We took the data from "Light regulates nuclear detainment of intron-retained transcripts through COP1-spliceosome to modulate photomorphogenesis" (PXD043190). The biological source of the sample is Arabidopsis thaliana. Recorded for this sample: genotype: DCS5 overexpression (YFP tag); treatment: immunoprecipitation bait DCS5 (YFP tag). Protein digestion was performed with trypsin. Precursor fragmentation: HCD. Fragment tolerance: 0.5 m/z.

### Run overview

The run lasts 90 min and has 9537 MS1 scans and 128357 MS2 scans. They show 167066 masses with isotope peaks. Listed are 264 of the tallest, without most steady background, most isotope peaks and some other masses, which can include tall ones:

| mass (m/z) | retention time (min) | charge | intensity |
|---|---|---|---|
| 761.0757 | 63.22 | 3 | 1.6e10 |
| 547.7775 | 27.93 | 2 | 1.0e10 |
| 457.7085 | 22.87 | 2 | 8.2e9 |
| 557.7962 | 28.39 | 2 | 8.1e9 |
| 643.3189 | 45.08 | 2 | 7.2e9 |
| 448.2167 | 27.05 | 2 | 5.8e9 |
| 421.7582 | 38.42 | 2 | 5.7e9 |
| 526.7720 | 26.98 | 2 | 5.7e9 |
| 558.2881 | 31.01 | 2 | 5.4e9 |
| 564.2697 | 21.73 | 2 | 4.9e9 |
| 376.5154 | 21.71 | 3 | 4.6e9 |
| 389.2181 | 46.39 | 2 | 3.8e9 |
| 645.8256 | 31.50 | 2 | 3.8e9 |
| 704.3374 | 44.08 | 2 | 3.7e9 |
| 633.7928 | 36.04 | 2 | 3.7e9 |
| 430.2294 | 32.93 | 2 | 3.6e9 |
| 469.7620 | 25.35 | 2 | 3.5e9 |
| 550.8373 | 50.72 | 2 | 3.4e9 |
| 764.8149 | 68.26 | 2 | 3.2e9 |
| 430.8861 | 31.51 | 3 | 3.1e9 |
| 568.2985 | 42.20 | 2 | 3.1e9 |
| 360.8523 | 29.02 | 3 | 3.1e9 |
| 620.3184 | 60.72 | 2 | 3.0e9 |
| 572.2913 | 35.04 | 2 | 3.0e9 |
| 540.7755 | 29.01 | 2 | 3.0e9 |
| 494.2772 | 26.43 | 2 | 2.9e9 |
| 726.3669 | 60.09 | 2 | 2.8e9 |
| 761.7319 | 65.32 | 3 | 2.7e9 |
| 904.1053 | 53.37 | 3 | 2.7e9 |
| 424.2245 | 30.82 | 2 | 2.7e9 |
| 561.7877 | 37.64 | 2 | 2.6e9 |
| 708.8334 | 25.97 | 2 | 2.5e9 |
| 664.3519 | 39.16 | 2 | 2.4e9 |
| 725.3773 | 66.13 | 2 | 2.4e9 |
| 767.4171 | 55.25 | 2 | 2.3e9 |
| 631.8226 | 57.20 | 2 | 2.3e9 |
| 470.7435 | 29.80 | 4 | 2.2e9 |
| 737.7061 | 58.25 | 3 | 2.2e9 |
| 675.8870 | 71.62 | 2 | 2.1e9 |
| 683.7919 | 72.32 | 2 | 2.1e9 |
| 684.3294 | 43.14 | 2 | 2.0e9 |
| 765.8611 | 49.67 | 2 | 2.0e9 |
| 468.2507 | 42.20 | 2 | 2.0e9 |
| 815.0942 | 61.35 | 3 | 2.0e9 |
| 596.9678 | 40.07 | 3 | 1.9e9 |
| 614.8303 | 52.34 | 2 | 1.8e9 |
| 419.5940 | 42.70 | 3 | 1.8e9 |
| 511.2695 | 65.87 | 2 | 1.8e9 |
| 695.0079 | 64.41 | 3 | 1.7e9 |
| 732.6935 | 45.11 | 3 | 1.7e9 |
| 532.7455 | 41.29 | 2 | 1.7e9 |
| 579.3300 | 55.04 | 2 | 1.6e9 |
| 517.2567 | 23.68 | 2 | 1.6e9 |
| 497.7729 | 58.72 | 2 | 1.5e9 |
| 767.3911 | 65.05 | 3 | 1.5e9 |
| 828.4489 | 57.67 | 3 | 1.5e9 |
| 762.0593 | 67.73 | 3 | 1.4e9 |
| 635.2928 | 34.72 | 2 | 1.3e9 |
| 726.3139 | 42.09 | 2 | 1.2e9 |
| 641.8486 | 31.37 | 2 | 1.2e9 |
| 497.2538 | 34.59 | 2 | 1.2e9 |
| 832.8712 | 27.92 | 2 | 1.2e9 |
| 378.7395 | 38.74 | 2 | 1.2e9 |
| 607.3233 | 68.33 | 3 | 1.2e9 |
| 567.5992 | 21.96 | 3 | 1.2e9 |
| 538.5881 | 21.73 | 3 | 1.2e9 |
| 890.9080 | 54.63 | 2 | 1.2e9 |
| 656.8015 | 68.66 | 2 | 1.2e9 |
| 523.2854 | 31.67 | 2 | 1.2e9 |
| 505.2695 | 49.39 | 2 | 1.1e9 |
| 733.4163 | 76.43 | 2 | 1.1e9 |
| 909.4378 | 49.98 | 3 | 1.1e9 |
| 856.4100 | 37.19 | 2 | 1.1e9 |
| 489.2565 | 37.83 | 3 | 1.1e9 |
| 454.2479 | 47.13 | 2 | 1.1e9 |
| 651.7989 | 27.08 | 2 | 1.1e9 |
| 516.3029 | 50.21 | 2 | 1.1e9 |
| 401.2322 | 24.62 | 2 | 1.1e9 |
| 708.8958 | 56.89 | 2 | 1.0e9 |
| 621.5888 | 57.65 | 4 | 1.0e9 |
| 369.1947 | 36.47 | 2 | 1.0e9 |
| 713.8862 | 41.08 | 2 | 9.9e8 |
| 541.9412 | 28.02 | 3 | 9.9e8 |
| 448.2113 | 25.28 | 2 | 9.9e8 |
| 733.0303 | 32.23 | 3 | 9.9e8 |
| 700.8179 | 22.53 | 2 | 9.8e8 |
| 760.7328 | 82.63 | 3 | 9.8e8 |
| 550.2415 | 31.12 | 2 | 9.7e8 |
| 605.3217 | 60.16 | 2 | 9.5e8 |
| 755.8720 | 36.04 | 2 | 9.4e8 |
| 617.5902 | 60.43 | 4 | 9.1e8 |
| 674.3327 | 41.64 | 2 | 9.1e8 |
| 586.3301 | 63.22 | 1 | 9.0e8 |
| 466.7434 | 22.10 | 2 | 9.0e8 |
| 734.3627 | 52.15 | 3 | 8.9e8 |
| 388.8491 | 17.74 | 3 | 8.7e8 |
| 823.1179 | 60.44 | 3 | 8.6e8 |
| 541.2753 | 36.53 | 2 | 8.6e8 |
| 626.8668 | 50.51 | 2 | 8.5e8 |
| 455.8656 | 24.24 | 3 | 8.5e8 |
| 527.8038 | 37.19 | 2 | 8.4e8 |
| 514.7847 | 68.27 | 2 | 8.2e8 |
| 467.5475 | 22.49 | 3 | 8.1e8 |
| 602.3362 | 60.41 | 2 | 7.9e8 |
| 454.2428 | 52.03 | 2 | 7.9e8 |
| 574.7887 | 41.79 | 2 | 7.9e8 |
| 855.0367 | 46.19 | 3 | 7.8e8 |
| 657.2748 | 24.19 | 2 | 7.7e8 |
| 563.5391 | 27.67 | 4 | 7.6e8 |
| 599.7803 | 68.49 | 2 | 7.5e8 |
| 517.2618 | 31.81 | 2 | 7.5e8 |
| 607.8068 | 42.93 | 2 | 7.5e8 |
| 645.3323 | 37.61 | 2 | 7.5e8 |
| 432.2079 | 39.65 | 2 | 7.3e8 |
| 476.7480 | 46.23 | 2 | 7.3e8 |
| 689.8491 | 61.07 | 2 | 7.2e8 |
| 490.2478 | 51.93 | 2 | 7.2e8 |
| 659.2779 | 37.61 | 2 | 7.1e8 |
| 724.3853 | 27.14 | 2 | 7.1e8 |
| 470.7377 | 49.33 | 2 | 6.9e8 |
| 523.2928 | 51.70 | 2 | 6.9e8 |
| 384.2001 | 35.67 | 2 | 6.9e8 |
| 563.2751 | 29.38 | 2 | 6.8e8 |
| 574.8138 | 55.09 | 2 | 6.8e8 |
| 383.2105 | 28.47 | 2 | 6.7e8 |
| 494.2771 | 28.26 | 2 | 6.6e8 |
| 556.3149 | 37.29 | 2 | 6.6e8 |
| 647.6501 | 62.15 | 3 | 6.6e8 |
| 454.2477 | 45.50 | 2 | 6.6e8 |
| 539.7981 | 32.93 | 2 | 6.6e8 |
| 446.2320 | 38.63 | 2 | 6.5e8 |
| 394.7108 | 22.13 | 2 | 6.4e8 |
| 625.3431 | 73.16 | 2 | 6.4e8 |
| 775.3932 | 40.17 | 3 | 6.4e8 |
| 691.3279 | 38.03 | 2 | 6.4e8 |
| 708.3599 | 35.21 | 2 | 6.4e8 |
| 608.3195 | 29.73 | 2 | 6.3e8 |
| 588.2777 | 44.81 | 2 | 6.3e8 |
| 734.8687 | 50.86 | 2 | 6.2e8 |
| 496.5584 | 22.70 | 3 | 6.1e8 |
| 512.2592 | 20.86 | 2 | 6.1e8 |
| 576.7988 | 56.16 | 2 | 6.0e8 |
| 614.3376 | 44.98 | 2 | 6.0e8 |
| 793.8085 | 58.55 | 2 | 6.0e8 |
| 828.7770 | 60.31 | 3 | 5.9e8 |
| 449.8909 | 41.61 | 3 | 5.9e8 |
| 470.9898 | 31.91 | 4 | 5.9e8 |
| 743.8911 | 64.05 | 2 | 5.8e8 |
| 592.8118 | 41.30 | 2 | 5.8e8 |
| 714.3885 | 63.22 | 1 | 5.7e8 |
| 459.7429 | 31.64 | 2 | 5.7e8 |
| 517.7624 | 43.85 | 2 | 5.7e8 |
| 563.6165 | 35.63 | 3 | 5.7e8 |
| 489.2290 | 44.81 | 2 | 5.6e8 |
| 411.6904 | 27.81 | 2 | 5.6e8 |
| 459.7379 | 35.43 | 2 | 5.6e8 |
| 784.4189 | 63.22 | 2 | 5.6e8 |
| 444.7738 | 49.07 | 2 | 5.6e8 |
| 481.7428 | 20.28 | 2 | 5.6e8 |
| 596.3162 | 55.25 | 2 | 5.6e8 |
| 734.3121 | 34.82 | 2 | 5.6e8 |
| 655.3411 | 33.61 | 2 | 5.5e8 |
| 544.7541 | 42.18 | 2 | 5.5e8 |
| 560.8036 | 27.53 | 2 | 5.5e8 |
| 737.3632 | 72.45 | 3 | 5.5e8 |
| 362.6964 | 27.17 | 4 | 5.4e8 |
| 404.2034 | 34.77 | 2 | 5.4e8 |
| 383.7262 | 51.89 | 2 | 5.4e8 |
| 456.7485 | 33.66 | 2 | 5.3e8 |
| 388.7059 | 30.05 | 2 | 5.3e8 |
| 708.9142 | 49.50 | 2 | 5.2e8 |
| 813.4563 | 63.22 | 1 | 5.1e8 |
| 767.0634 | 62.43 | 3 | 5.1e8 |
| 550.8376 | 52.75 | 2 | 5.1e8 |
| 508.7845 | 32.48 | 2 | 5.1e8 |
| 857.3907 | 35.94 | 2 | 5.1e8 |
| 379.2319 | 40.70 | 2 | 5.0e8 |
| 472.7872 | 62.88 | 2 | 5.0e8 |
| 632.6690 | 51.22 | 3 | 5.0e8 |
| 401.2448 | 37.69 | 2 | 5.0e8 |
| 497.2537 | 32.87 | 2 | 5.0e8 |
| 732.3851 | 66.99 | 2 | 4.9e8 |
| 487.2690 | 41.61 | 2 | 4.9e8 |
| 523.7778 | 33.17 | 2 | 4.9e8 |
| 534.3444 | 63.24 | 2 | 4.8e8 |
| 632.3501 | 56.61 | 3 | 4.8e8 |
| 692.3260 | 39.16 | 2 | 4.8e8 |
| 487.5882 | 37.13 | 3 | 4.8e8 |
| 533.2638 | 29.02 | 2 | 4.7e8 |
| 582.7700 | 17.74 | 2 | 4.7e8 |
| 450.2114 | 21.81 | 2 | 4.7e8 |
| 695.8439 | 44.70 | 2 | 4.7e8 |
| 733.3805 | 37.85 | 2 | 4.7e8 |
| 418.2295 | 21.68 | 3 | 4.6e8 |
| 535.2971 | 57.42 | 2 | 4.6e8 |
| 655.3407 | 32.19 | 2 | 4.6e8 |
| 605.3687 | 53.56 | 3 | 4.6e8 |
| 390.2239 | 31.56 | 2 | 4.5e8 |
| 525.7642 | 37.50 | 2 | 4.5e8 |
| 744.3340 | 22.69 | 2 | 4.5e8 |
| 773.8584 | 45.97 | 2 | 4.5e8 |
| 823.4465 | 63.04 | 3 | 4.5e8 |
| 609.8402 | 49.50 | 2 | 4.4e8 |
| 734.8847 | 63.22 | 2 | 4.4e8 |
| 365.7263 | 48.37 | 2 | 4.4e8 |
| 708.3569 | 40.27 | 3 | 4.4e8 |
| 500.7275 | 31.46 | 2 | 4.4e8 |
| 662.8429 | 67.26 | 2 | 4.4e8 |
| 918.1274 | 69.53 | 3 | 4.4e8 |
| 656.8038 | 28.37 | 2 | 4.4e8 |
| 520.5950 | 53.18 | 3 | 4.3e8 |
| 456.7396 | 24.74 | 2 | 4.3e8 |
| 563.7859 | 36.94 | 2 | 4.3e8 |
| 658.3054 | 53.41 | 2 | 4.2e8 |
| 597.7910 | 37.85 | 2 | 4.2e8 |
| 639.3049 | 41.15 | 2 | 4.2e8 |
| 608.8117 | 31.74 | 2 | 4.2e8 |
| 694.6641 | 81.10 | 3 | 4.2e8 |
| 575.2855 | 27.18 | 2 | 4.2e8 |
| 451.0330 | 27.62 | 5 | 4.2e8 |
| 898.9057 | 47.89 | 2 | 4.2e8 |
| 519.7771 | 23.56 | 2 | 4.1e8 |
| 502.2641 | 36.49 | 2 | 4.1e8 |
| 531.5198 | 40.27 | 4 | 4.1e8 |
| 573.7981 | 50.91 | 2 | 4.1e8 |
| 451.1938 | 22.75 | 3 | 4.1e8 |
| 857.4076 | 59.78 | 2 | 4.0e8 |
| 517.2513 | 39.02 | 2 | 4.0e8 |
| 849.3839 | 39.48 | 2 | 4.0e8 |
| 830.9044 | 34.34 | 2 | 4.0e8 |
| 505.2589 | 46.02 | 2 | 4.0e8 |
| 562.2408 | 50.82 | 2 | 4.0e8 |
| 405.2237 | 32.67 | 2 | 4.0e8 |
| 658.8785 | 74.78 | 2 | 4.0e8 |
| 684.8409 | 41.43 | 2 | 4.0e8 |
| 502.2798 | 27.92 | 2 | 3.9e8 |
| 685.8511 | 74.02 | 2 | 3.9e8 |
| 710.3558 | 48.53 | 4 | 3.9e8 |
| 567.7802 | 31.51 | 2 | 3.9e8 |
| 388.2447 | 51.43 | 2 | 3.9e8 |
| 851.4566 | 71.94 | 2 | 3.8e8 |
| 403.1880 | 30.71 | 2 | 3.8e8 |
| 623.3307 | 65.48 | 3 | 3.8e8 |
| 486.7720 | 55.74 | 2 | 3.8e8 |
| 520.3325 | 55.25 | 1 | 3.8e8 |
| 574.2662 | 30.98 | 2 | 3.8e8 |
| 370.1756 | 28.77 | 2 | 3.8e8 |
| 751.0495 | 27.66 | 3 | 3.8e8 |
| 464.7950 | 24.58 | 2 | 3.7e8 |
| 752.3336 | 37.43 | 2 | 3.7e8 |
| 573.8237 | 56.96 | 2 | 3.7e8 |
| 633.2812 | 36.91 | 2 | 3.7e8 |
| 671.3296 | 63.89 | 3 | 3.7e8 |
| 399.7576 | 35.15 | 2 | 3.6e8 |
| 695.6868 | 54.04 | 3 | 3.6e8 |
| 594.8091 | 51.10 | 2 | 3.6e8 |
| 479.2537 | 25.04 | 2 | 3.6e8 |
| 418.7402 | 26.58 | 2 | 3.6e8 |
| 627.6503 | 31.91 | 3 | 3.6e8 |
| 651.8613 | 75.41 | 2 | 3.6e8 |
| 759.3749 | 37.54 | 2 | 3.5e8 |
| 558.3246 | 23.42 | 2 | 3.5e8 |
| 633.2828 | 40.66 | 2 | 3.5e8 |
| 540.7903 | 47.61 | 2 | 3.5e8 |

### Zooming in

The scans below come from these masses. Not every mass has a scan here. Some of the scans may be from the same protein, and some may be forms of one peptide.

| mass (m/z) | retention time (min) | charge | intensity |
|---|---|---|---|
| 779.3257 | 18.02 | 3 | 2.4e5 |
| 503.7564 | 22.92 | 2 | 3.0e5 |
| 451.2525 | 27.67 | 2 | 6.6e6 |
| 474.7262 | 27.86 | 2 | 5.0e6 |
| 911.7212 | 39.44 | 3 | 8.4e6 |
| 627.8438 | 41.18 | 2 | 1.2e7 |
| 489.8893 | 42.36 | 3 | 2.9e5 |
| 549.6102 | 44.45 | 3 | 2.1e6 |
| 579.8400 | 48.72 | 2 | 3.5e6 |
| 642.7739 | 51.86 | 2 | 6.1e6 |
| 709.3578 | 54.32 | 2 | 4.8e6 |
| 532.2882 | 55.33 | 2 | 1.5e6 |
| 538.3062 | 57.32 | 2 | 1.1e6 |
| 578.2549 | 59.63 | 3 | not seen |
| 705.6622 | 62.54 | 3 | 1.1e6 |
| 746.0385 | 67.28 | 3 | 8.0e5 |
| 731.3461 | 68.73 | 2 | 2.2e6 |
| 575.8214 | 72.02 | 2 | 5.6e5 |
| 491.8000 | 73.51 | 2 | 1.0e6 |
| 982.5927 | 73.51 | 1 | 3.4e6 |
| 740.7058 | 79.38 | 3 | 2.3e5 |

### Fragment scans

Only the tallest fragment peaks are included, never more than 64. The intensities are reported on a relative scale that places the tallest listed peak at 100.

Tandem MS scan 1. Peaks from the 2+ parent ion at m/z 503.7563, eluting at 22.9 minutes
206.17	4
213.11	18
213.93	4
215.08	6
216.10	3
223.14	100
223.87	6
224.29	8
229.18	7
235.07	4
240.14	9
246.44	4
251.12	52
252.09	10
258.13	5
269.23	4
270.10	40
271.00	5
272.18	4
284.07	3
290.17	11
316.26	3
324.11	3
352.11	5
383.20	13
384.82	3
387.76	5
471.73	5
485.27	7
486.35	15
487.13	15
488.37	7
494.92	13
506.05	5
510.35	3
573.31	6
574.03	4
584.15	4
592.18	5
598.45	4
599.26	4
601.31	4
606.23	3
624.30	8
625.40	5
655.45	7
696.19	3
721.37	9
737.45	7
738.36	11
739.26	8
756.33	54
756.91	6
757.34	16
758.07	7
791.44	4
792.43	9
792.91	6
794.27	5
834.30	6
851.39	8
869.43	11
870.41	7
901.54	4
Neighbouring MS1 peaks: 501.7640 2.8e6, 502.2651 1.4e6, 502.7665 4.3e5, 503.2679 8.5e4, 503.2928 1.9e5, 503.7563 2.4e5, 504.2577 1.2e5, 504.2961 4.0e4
Suggested sequence: HITGTNIGGH (prob. 0.99)
Assigned peaks:
mz,ion
213.11,y2
223.14,a2
251.12,b2
270.10,y3
324.11,a3
352.11,b3
383.20,y4
494.92,prec-H2O++
510.35,b5
606.23,b6-H2O
624.30,b6
737.45,b7
738.36,y8-H2O
756.33,y8
834.30,b9-NH3
869.43,y9
870.41,y9 M+1

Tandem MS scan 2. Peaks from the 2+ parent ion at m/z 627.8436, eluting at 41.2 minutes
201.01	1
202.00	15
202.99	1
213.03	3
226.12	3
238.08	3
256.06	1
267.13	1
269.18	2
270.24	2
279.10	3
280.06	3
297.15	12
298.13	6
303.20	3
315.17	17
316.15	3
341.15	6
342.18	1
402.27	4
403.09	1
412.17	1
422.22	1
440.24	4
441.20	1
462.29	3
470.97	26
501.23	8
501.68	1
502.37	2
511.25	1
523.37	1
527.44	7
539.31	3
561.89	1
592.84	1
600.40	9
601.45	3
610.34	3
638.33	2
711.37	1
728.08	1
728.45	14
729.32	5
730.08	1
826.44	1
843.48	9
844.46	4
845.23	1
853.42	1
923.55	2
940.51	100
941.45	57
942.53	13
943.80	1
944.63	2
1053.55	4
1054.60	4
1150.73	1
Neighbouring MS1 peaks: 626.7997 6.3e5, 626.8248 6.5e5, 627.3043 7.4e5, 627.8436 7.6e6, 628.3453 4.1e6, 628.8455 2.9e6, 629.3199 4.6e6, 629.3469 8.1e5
Suggested sequence: NSLPDQVVVQR (prob. 0.99)
Assigned peaks:
mz,ion
202.00,b2
297.15,b3-H2O
303.20,y2
315.17,b3
402.27,y3
403.09,y3 M+1
470.97,y8++
501.23,y4
600.40,y5
601.45,y5 M+1
638.33,b6-NH3
728.45,y6
729.32,y6 M+1
843.48,y7
844.46,y7 M+1
853.42,b8
923.55,y8-NH3
940.51,y8
941.45,y8 M+1
1053.55,y9

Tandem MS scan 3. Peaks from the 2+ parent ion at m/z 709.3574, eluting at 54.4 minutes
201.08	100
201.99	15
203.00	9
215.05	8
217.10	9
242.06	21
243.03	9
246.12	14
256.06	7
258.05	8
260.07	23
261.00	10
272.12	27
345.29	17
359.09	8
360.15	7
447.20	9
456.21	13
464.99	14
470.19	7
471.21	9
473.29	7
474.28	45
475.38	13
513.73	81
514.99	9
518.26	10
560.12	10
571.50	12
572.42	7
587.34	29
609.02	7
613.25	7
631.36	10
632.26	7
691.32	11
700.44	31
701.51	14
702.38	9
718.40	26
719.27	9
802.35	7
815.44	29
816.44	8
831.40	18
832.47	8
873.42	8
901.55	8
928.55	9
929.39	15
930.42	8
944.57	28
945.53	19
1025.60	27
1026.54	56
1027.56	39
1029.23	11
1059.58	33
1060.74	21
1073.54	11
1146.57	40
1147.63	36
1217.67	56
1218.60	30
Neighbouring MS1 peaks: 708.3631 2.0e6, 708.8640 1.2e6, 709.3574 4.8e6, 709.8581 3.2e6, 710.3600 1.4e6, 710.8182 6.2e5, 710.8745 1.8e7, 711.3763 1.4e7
Suggested sequence: AEASDEDLIEVVK (prob. 0.99)
Assigned peaks:
mz,ion
201.08,b2
246.12,y2
272.12,b3
345.29,y3
359.09,b4
456.21,b5-H2O
474.28,y4
475.38,y4 M+1
587.34,y5
718.40,b7
719.27,b7 M+1
815.44,y7
816.44,y7 M+1
831.40,b8
832.47,b8 M+1
944.57,y8
945.53,y8 M+1
1059.58,y9
1060.74,y9 M+1
1073.54,b10
1146.57,y10
1147.63,y10 M+1
1217.67,y11
1218.60,y11 M+1

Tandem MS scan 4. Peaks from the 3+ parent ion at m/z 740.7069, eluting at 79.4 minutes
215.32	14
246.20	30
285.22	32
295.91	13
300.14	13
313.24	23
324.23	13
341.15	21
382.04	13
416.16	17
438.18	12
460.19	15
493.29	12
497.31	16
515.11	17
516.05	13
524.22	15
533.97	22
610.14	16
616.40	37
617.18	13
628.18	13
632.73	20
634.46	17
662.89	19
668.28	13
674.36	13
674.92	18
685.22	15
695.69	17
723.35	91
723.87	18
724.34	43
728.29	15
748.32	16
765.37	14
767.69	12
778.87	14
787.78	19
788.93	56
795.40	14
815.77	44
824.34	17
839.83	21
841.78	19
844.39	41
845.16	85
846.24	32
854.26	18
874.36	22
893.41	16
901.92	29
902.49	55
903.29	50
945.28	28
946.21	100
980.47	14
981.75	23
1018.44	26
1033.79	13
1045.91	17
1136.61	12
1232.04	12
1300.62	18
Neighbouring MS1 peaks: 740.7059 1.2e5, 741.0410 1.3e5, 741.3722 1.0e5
Suggested sequence: EGGSSDLEVDRLMEELTLVK (prob. 0.99)
Assigned peaks:
mz,ion
246.20,y2
460.19,y4
515.11,b6-H2O
616.40,y10++
628.18,b7-H2O
674.36,y11++
695.69,b13++
723.35,y12++
787.78,y13++
824.34,b15++
844.39,y14++
874.36,b9
901.92,y15++
1045.91,y19++

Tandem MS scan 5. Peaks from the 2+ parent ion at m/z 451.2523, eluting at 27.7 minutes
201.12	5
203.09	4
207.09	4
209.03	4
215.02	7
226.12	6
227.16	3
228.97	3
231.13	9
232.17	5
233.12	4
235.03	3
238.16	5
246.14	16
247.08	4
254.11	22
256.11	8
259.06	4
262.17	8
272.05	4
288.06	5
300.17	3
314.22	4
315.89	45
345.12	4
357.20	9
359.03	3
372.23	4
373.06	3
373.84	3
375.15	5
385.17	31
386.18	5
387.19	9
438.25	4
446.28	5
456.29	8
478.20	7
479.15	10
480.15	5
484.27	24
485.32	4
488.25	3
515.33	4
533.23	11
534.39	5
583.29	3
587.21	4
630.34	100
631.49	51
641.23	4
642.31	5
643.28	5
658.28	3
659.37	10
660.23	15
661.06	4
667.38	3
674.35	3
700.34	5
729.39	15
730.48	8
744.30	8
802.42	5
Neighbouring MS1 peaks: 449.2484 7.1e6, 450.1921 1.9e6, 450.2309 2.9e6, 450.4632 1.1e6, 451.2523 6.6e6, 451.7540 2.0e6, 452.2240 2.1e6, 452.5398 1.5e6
Suggested sequence: ATVPSAEVK (prob. 0.99)
Assigned peaks:
mz,ion
246.14,y2
254.11,b3-H2O
272.05,b3
315.89,y6++
357.20,y3-H2O
375.15,y3
438.25,b5-H2O
446.28,y4
456.29,b5
515.33,y5-H2O
533.23,y5
534.39,y5 M+1
630.34,y6
631.49,y6 M+1
729.39,y7
730.48,y7 M+1

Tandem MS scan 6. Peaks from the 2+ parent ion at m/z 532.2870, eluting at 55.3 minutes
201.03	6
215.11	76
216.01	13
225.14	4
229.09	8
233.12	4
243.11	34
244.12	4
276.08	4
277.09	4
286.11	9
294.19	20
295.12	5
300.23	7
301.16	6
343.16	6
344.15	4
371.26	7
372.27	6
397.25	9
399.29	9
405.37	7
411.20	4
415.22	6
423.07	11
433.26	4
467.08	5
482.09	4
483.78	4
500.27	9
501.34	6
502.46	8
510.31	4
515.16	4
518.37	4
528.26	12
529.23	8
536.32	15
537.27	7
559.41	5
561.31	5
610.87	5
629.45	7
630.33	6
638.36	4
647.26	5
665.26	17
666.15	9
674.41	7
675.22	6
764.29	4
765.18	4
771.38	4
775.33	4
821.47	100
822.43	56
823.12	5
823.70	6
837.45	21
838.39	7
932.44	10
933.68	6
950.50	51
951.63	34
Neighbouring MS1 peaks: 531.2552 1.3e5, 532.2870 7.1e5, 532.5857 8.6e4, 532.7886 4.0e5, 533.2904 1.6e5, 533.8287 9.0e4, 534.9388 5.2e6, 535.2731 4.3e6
Suggested sequence: IEGVELEFK (prob. 0.99)
Assigned peaks:
mz,ion
215.11,a2
225.14,b2-H2O
243.11,b2
294.19,y2
300.23,b3
371.26,a4
399.29,b4
411.20,y7++
423.07,y3
500.27,a5
510.31,b5-H2O
518.37,y4-H2O
528.26,b5
536.32,y4
647.26,y5-H2O
665.26,y5
666.15,y5 M+1
821.47,y7
822.43,y7 M+1
932.44,y8-H2O
950.50,y8
951.63,y8 M+1

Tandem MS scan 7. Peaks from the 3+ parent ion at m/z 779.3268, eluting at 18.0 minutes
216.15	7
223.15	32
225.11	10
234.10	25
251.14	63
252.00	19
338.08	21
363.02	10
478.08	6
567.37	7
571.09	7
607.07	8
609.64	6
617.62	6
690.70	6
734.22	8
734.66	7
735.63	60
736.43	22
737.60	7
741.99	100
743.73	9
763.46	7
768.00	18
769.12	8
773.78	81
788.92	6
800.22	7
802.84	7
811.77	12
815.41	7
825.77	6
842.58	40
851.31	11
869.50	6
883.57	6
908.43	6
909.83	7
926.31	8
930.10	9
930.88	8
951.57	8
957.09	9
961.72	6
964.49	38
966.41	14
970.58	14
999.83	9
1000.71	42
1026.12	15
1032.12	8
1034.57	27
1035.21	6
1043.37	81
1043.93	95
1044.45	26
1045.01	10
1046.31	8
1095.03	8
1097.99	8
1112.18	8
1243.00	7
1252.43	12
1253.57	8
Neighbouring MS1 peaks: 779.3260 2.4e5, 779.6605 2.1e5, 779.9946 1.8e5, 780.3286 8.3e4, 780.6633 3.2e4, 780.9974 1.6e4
Suggested sequence: IHSADESESKGTQDEDEDSEK (prob. 0.99)
Assigned peaks:
mz,ion
223.15,a2
234.10,b2-NH3
251.14,b2
338.08,b3
363.02,y3
478.08,y4
690.70,y12++
734.22,y13++ or b14-H2O++
741.99,y20+++
743.73,b14++
842.58,y15++
851.31,y7
930.10,b17++
964.49,y17++
966.41,y8
999.83,y18++
1034.57,y19-H2O++
1043.37,y19++
1112.18,y20++
1252.43,y11
1253.57,y11 M+1

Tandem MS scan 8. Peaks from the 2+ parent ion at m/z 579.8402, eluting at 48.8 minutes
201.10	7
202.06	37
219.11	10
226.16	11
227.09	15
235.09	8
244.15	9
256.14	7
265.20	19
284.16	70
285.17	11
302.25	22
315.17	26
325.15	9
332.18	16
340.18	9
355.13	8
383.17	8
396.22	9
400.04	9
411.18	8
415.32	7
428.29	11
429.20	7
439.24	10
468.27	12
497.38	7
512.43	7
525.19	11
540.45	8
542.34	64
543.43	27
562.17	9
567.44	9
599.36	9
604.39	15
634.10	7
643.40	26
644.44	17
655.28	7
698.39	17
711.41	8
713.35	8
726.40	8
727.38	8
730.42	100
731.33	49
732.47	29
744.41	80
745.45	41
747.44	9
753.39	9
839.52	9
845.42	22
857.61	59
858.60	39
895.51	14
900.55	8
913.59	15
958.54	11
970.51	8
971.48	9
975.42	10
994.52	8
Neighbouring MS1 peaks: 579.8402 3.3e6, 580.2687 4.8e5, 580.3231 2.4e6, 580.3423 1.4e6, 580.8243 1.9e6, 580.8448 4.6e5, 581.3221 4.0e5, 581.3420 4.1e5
Suggested sequence: STILTTPLNAK (prob. 0.85) / STLLTTPINAK (prob. 0.15)
These differ only by I and L, which have the same mass.
Assigned peaks for the leading candidate:
mz,ion
201.10,y2-NH3
284.16,b3-H2O
302.25,b3
315.17,y3-NH3
332.18,y3
415.32,b4
428.29,y4-NH3
542.34,y5
543.43,y5 M+1
599.36,b6-H2O
643.40,y6
726.40,y7-H2O
744.41,y7
745.45,y7 M+1
839.52,y8-H2O
857.61,y8
858.60,y8 M+1
913.59,a9
970.51,y9
994.52,b10-H2O

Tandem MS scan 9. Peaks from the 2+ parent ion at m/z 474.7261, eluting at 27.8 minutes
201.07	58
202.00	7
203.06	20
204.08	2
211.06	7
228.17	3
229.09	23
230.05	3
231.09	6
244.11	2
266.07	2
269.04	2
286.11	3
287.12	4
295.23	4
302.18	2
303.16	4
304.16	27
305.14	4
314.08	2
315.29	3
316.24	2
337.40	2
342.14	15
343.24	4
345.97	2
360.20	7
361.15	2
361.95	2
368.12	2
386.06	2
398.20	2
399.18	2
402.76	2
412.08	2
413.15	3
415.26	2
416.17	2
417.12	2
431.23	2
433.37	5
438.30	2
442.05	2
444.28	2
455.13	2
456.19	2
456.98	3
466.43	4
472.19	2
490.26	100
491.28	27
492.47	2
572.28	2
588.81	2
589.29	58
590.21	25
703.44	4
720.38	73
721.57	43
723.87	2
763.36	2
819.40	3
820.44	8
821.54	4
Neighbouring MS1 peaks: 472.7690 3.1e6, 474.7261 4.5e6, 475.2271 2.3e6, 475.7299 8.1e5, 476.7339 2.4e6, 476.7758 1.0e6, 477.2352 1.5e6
Suggested sequence: EVMVGEER (prob. 0.99)
Assigned peaks:
mz,ion
201.07,a2
211.06,b2-H2O
229.09,b2
287.12,y2-NH3
295.23,y5++
304.16,y2
342.14,b3-H2O
360.20,b3
361.15,b3 M+1
415.26,y3-H2O
433.37,y3
490.26,y4
491.28,y4 M+1
572.28,y5-NH3
589.29,y5
590.21,y5 M+1
720.38,y6
721.57,y6 M+1
819.40,y7

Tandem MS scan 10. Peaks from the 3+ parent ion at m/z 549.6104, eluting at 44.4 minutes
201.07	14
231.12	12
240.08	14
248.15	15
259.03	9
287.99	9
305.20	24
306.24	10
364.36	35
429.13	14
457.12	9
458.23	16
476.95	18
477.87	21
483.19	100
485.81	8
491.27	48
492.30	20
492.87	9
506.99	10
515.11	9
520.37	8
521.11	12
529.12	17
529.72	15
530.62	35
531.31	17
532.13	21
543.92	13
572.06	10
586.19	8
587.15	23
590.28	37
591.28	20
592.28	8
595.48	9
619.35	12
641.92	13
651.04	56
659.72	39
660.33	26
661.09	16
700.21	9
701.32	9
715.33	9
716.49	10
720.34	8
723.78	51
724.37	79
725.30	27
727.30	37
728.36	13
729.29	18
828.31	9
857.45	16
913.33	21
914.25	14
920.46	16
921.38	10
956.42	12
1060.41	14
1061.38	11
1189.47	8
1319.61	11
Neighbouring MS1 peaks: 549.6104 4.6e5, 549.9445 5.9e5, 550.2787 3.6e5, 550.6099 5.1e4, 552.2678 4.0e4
Suggested sequence: SLKEEFGEHVWGTK (prob. 0.99)
Assigned peaks:
mz,ion
201.07,b2
231.12,y2-NH3
248.15,y2
305.20,y3
364.36,y6++
429.13,y7++
457.12,y8++
458.23,b4
483.19,y12+++
491.27,y4
492.30,y4 M+1
520.37,b9-H2O++
529.12,b9++
530.62,y9++
543.92,prec-H2O+++
586.19,y10-H2O++
587.15,b5
590.28,y5
595.48,y10++
659.72,y11++
700.21,b12++
723.78,y12++
727.30,y6
728.36,y6 M+1
913.33,y8
914.25,y8 M+1
920.46,b8
921.38,b8 M+1
1060.41,y9
1061.38,y9 M+1
1189.47,y10

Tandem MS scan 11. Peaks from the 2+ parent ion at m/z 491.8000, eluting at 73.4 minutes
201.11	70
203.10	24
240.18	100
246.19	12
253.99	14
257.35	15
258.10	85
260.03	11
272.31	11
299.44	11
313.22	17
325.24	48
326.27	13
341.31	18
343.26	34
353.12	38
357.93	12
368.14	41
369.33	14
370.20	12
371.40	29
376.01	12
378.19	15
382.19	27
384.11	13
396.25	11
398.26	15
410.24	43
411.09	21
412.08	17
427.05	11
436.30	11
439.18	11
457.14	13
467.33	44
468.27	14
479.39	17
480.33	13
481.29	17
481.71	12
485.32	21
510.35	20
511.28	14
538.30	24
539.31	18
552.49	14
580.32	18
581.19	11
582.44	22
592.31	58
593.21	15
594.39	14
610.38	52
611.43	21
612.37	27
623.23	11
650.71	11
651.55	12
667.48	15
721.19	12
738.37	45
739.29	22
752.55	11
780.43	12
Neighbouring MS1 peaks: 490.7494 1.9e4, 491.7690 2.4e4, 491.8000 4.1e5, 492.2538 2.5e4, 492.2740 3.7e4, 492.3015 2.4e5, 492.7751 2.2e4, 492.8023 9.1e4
Suggested sequence: TVGIPAAIGAL (prob. 0.99)
Assigned peaks:
mz,ion
201.11,b2
203.10,y2
240.18,b3-H2O
258.10,b3
260.03,y3
343.26,a4
353.12,b4-H2O
592.31,b7-H2O
593.21,b7-H2O M+1
610.38,b7
611.43,b7 M+1
612.37,y7
780.43,b9

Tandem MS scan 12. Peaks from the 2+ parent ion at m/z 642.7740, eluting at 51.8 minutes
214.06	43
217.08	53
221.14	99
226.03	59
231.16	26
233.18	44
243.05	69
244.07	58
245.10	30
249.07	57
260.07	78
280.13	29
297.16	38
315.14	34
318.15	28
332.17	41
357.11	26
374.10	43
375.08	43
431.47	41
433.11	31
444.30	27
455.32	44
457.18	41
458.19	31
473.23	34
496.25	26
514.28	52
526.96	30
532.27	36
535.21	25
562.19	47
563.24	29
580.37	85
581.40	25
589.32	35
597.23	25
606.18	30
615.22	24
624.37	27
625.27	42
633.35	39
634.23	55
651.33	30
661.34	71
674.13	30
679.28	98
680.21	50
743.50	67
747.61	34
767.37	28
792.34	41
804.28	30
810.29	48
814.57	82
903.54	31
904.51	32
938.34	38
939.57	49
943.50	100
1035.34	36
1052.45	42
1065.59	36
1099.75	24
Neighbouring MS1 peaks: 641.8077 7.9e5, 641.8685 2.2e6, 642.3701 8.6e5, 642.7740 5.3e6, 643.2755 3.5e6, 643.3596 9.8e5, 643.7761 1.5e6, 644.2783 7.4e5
Suggested sequence: unknown

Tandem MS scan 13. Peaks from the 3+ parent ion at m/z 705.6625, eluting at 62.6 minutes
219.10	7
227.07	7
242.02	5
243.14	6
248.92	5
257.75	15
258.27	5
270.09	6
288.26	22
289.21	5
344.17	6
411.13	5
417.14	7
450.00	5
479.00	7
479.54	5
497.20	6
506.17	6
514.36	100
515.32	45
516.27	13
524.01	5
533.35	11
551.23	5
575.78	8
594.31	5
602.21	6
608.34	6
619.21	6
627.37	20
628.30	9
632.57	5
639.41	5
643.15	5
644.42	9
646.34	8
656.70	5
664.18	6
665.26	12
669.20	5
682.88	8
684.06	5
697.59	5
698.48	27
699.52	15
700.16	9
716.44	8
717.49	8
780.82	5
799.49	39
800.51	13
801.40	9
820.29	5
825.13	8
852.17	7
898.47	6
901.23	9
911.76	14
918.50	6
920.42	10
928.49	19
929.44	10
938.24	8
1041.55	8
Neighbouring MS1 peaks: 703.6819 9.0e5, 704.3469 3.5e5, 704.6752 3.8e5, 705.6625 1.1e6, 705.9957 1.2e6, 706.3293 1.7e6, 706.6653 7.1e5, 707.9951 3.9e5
Suggested sequence: LVQGMQPSSVGLETSSGYSGM (prob. 0.40)
Assigned peaks:
mz,ion
514.36,b10++ or y5
639.41,b6-H2O
911.76,b18++
918.50,y9
928.49,b9
929.44,b9 M+1

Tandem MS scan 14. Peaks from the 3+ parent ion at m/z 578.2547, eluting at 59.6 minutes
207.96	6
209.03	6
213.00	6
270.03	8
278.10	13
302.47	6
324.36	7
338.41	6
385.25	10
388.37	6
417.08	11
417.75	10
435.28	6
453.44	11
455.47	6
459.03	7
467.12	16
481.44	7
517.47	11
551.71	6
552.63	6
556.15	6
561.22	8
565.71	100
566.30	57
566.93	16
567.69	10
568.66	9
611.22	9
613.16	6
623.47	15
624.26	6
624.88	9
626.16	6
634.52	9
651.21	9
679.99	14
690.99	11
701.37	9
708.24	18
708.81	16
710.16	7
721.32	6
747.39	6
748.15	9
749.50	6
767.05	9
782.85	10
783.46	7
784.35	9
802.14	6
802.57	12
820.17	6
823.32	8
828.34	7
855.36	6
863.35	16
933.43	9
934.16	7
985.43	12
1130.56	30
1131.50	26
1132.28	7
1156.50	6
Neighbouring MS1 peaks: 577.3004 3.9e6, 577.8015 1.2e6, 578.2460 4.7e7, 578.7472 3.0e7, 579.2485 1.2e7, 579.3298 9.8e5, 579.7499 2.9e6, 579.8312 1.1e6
Suggested sequence: GEMGLDPGIDHMMAMK (prob. 0.99)
Assigned peaks:
mz,ion
278.10,y2
517.47,y9++
565.71,y10++
611.22,y5
623.47,y11++
679.99,y12++
708.24,y13++
748.15,y6
863.35,y7
985.43,b10
1130.56,y10
1131.50,y10 M+1

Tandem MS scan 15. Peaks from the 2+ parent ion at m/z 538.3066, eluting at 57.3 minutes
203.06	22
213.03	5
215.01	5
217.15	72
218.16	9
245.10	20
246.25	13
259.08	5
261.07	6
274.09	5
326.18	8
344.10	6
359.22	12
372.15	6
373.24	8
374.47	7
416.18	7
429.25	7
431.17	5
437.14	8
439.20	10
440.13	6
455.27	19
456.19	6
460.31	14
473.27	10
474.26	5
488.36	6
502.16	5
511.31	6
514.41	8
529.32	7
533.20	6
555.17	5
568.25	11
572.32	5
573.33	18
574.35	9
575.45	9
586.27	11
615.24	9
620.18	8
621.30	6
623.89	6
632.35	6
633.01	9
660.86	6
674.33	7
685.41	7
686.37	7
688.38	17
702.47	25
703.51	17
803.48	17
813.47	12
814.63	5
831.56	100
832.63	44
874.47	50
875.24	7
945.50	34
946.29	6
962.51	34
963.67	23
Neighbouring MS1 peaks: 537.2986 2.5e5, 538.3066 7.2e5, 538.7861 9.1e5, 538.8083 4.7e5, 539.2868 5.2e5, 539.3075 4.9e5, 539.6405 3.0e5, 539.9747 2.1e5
Suggested sequence: LMEELTLVK (prob. 0.99)
Assigned peaks:
mz,ion
217.15,a2
245.10,b2
359.22,y3
460.31,y4
529.32,prec-H2O++
573.33,y5
574.35,y5 M+1
685.41,y6-NH3
702.47,y6
813.47,y7-H2O
814.63,y7-H2O M+1
831.56,y7
832.63,y7 M+1
945.50,y8-NH3
962.51,y8
963.67,y8 M+1

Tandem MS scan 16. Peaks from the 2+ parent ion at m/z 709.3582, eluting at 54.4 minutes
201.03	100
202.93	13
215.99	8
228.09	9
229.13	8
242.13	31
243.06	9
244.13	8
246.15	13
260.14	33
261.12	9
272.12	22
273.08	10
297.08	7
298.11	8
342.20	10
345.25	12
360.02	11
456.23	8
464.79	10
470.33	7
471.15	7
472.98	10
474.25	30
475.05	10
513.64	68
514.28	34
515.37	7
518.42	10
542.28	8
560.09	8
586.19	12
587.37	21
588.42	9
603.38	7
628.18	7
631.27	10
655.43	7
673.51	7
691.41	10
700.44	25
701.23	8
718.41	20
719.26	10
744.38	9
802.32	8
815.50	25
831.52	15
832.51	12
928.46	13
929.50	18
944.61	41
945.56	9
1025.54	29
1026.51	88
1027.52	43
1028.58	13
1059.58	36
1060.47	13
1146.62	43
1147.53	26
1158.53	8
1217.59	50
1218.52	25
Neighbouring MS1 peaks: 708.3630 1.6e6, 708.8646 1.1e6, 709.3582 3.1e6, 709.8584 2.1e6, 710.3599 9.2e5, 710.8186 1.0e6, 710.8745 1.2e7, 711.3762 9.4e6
Same precursor as scan 3 and at about the same time. Shared peaks include scan 3's y2, y3, y5, y7, y8, y9, y10 and y11.
Suggested sequence: AEASDEDLIEVVK (prob. 0.99)
Assigned peaks:
mz,ion
201.03,b2
228.09,y2-H2O
246.15,y2
272.12,b3
345.25,y3
456.23,b5-H2O
472.98,y8++
474.25,b5 or y4
587.37,y5
588.42,y5 M+1
603.38,b6
700.44,y6
718.41,b7
719.26,b7 M+1
815.50,y7
944.61,y8
945.56,y8 M+1
1059.58,y9
1060.47,y9 M+1
1146.62,y10
1147.53,y10 M+1
1217.59,y11
1218.52,y11 M+1

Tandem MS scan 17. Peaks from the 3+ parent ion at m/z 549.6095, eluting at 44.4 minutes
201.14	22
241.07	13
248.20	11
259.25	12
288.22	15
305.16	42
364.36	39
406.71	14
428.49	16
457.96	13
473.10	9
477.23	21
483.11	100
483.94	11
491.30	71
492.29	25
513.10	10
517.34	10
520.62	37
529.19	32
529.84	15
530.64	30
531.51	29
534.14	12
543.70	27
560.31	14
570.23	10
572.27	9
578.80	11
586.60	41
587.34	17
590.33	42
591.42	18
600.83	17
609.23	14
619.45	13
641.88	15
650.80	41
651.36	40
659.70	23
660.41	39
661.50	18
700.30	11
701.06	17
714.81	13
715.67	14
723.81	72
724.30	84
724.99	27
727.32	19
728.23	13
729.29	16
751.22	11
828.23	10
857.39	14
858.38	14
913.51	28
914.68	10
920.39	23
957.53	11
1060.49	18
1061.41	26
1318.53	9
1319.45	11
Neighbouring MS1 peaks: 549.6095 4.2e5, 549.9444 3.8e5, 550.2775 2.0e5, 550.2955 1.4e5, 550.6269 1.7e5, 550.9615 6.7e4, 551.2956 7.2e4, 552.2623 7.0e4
The same precursor as scan 10 and at about the same time. Shared peaks include scan 10's y5, y6, y6++, y8, y9, y9++, y11++ and y12+++.
Suggested sequence: SLKEEFGEHVWGTK (prob. 0.99)
Assigned peaks:
mz,ion
201.14,b2
248.20,y2
305.16,y3
364.36,y6++
483.11,y12+++
491.30,y4
492.29,y4 M+1
529.19,b9++
530.64,y9++
543.70,prec-H2O+++
572.27,y5-H2O
578.80,b10++
587.34,b5
590.33,y5
591.42,y5 M+1
650.80,y11-H2O++
659.70,y11++
700.30,b12++
724.30,y12++
727.32,y6
913.51,y8
914.68,y8 M+1
920.39,b8
1060.49,y9
1318.53,y11

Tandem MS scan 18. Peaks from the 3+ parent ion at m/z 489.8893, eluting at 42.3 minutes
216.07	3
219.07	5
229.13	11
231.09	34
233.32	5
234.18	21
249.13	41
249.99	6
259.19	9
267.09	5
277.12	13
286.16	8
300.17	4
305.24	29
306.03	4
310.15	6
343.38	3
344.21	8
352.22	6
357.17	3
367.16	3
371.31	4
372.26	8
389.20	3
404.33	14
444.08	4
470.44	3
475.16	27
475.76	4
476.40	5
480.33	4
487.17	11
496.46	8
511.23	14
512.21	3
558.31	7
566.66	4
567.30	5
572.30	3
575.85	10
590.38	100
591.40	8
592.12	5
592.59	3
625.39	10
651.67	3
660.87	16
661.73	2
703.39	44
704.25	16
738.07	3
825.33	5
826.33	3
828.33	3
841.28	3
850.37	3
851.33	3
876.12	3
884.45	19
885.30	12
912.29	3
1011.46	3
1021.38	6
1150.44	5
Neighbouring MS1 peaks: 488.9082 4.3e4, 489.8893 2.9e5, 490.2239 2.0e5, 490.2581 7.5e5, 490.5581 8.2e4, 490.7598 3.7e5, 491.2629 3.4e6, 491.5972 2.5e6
Suggested sequence: FAVEHGSEDWYK (prob. 0.99)
Assigned peaks:
mz,ion
219.07,b2
249.13,y3++
300.17,b3-H2O
310.15,y2
487.17,b9++
511.23,y8++
575.85,y9++
625.39,y10++
660.87,y11++
884.45,y7
885.30,y7 M+1
1021.38,y8
1150.44,y9

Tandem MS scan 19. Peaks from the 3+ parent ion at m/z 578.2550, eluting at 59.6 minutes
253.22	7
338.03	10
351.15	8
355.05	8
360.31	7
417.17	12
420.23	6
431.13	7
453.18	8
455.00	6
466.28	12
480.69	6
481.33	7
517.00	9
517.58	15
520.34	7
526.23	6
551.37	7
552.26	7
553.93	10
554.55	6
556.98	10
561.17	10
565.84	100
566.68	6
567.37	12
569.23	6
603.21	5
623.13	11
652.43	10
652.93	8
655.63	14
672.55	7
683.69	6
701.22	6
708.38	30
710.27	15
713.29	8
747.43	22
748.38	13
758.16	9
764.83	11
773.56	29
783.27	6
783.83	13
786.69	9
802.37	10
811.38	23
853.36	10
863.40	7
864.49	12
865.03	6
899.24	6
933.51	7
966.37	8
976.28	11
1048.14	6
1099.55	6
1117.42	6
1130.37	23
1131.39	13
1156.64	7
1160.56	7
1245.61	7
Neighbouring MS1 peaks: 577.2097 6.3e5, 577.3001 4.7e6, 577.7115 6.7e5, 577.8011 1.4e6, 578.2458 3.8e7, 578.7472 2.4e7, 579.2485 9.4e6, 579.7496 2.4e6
Same precursor as scan 14 and at about the same time. Shared peaks include that scan's y7, y9++, y10, y10++, y11++ and y13++.
Suggested sequence: GEMGLDPGIDHMMAMK (prob. 0.99)
Assigned peaks:
mz,ion
517.58,y9++
565.84,y10++
603.21,b6
623.13,y11++
683.69,b13-H2O++
708.38,y13++
764.83,y14-H2O++
773.56,y14++
863.40,y7
976.28,y8
1130.37,y10
1131.39,y10 M+1
1245.61,y11

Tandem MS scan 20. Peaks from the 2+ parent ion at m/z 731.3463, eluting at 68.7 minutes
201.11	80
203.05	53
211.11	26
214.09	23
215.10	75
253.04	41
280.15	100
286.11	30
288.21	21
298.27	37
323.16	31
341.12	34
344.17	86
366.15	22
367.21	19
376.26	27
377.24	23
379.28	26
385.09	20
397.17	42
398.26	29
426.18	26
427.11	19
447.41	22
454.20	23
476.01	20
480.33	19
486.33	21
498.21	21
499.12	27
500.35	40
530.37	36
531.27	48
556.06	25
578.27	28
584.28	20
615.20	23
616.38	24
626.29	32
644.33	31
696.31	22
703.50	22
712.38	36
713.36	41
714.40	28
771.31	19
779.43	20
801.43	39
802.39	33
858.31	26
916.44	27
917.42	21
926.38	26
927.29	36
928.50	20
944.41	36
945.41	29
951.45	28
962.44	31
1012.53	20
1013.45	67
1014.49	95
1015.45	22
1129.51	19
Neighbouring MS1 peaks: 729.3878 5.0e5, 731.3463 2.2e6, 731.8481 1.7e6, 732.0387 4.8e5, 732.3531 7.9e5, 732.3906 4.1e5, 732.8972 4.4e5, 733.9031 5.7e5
Suggested sequence: DVEWNSGSSPISIA (prob. 0.65)
Assigned peaks:
mz,ion
203.05,y2
215.10,b2
344.17,b3
500.35,y5
530.37,b4
616.38,a5
626.29,b5-H2O
644.33,b5
713.36,b6-H2O
771.31,b7-NH3
858.31,b8-NH3
944.41,b9-H2O
962.44,b9

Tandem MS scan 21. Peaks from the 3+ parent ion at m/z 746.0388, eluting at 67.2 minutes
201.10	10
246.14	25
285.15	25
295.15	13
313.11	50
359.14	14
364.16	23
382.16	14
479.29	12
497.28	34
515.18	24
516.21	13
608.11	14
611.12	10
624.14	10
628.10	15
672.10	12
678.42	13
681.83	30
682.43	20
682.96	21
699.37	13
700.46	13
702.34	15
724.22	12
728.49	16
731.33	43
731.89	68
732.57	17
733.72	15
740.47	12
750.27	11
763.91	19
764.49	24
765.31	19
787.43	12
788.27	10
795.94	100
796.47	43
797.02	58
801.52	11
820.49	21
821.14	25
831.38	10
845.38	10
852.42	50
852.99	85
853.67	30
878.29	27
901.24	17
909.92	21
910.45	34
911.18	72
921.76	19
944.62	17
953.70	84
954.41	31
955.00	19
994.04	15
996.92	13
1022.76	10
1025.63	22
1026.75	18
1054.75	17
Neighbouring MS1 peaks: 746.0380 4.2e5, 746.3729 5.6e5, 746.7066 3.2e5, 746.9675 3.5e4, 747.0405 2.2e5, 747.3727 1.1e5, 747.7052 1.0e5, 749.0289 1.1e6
Relative to scan 4, this peptide measures about 16.00 Da heavier. Recurring here: scan 4's y2. Moved by the same mass, divided by the ion's charge: scan 4's y13++ to 795.94, y14++ to 852.42.
Suggested sequence: EGGSSDLEVDRLM(ox)EELTLVK (prob. 0.99)
Assigned peaks:
mz,ion
246.14,y2
313.11,b4-H2O
359.14,y3
515.18,b6-H2O
681.83,y11++
702.34,y6
731.89,y12++
795.94,y13++
831.38,y7
852.42,y14++
910.45,y15++
953.70,y16++
996.92,y17++
1025.63,y18++

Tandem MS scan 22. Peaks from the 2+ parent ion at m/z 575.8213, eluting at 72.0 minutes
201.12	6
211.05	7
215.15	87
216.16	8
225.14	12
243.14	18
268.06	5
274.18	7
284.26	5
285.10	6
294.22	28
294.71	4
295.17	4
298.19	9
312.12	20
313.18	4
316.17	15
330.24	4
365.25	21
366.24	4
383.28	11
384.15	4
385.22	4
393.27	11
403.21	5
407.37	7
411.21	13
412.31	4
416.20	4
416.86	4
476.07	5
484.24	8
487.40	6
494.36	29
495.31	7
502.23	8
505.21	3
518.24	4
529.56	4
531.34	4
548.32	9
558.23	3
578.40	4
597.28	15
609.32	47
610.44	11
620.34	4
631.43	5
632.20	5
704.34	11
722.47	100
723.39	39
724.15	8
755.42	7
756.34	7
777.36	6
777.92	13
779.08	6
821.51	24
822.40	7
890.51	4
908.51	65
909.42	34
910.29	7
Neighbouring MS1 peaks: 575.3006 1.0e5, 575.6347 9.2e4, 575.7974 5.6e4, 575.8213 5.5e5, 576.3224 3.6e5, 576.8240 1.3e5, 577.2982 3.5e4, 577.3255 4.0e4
Suggested sequence: ELSVIDSIFK (prob. 0.99)
Assigned peaks:
mz,ion
215.15,a2
225.14,b2-H2O
243.14,b2
294.22,y2
312.12,b3-H2O
330.24,b3
407.37,y3
411.21,b4-H2O
412.31,b4-H2O M+1
494.36,y4
495.31,y4 M+1
609.32,y5
610.44,y5 M+1
704.34,y6-H2O
722.47,y6
723.39,y6 M+1
821.51,y7
822.40,y7 M+1
890.51,y8-H2O
908.51,y8
909.42,y8 M+1

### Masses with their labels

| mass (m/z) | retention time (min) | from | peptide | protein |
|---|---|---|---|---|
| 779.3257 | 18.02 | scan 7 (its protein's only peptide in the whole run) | IHSADESESKGTQDEDEDSEK | UBP2 (rests on one peptide) |
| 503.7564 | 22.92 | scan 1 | HITGTNIGGH | CATHB2 |
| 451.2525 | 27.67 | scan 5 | ATVPSAEVK | F27F5.22 (Q9MAJ5) |
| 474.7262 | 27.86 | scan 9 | EVMVGEER | UGT73B1 |
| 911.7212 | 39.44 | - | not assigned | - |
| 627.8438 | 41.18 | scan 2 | NSLPDQVVVQR | EIF6-2 |
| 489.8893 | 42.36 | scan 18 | FAVEHGSEDWYK | F27F5.22 (Q9MAJ5) |
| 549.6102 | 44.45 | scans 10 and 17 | SLKEEFGEHVWGTK | NOL |
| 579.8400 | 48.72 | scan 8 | STILTTPLNAK | UGT73B1 (or a close relative) |
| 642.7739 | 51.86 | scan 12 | not assigned | - |
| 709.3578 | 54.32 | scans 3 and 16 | AEASDEDLIEVVK | NOL |
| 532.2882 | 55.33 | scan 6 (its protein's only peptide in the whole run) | IEGVELEFK | CYB (rests on one peptide) |
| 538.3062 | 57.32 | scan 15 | LMEELTLVK | UGT73B1 |
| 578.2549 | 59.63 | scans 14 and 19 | GEMGLDPGIDHMMAMK | LKR/SDH |
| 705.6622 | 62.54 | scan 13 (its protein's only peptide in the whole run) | LVQGMQPSSVGLETSSGYSGM (only a guess) | XI-F, if the peptide is right (rests on one peptide) |
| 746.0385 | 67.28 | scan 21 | EGGSSDLEVDRLM(ox)EELTLVK | UGT73B1 |
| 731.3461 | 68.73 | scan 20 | DVEWNSGSSPISIA (uncertain) | RFS5, if the peptide is right |
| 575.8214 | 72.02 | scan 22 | ELSVIDSIFK | EIF6-2 |
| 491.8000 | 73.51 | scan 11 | TVGIPAAIGAL | LKR/SDH |
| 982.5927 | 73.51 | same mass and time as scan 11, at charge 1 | TVGIPAAIGAL | LKR/SDH |
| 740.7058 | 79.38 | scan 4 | EGGSSDLEVDRLMEELTLVK | UGT73B1 |

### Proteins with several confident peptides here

- Scans 2 and 22: 2 peptides of Eukaryotic translation initiation factor 6-2 (EIF6-2, Q9M060). These scans cover residues 86-96 and 214-223 of its 245 residues.
- Scans 3, 10, 16 and 17: 2 peptides of Chlorophyll(ide) b reductase NOL, chloroplastic (NOL, Q8LEU3). These scans cover residues 122-135 and 176-188 of its 348 residues.
- Scans 4, 8, 9, 15 and 21: 4 peptides of UDP-glycosyltransferase 73B1 (UGT73B1, Q8VZE9). These scans cover residues 40-50, 439-446 and 463-482 of its 488 residues. 1 of the peptides could also come from a close relative.
- Scans 5 and 18: 2 peptides of F27F5.22 (Q9MAJ5). These scans cover residues 289-300 and 586-594 of its 687 residues.
- Scans 11, 14 and 19: 2 peptides of Alpha-aminoadipic semialdehyde synthase (LKR/SDH, Q9SMZ4). These scans cover residues 725-740 and 1014-1024 of its 1064 residues.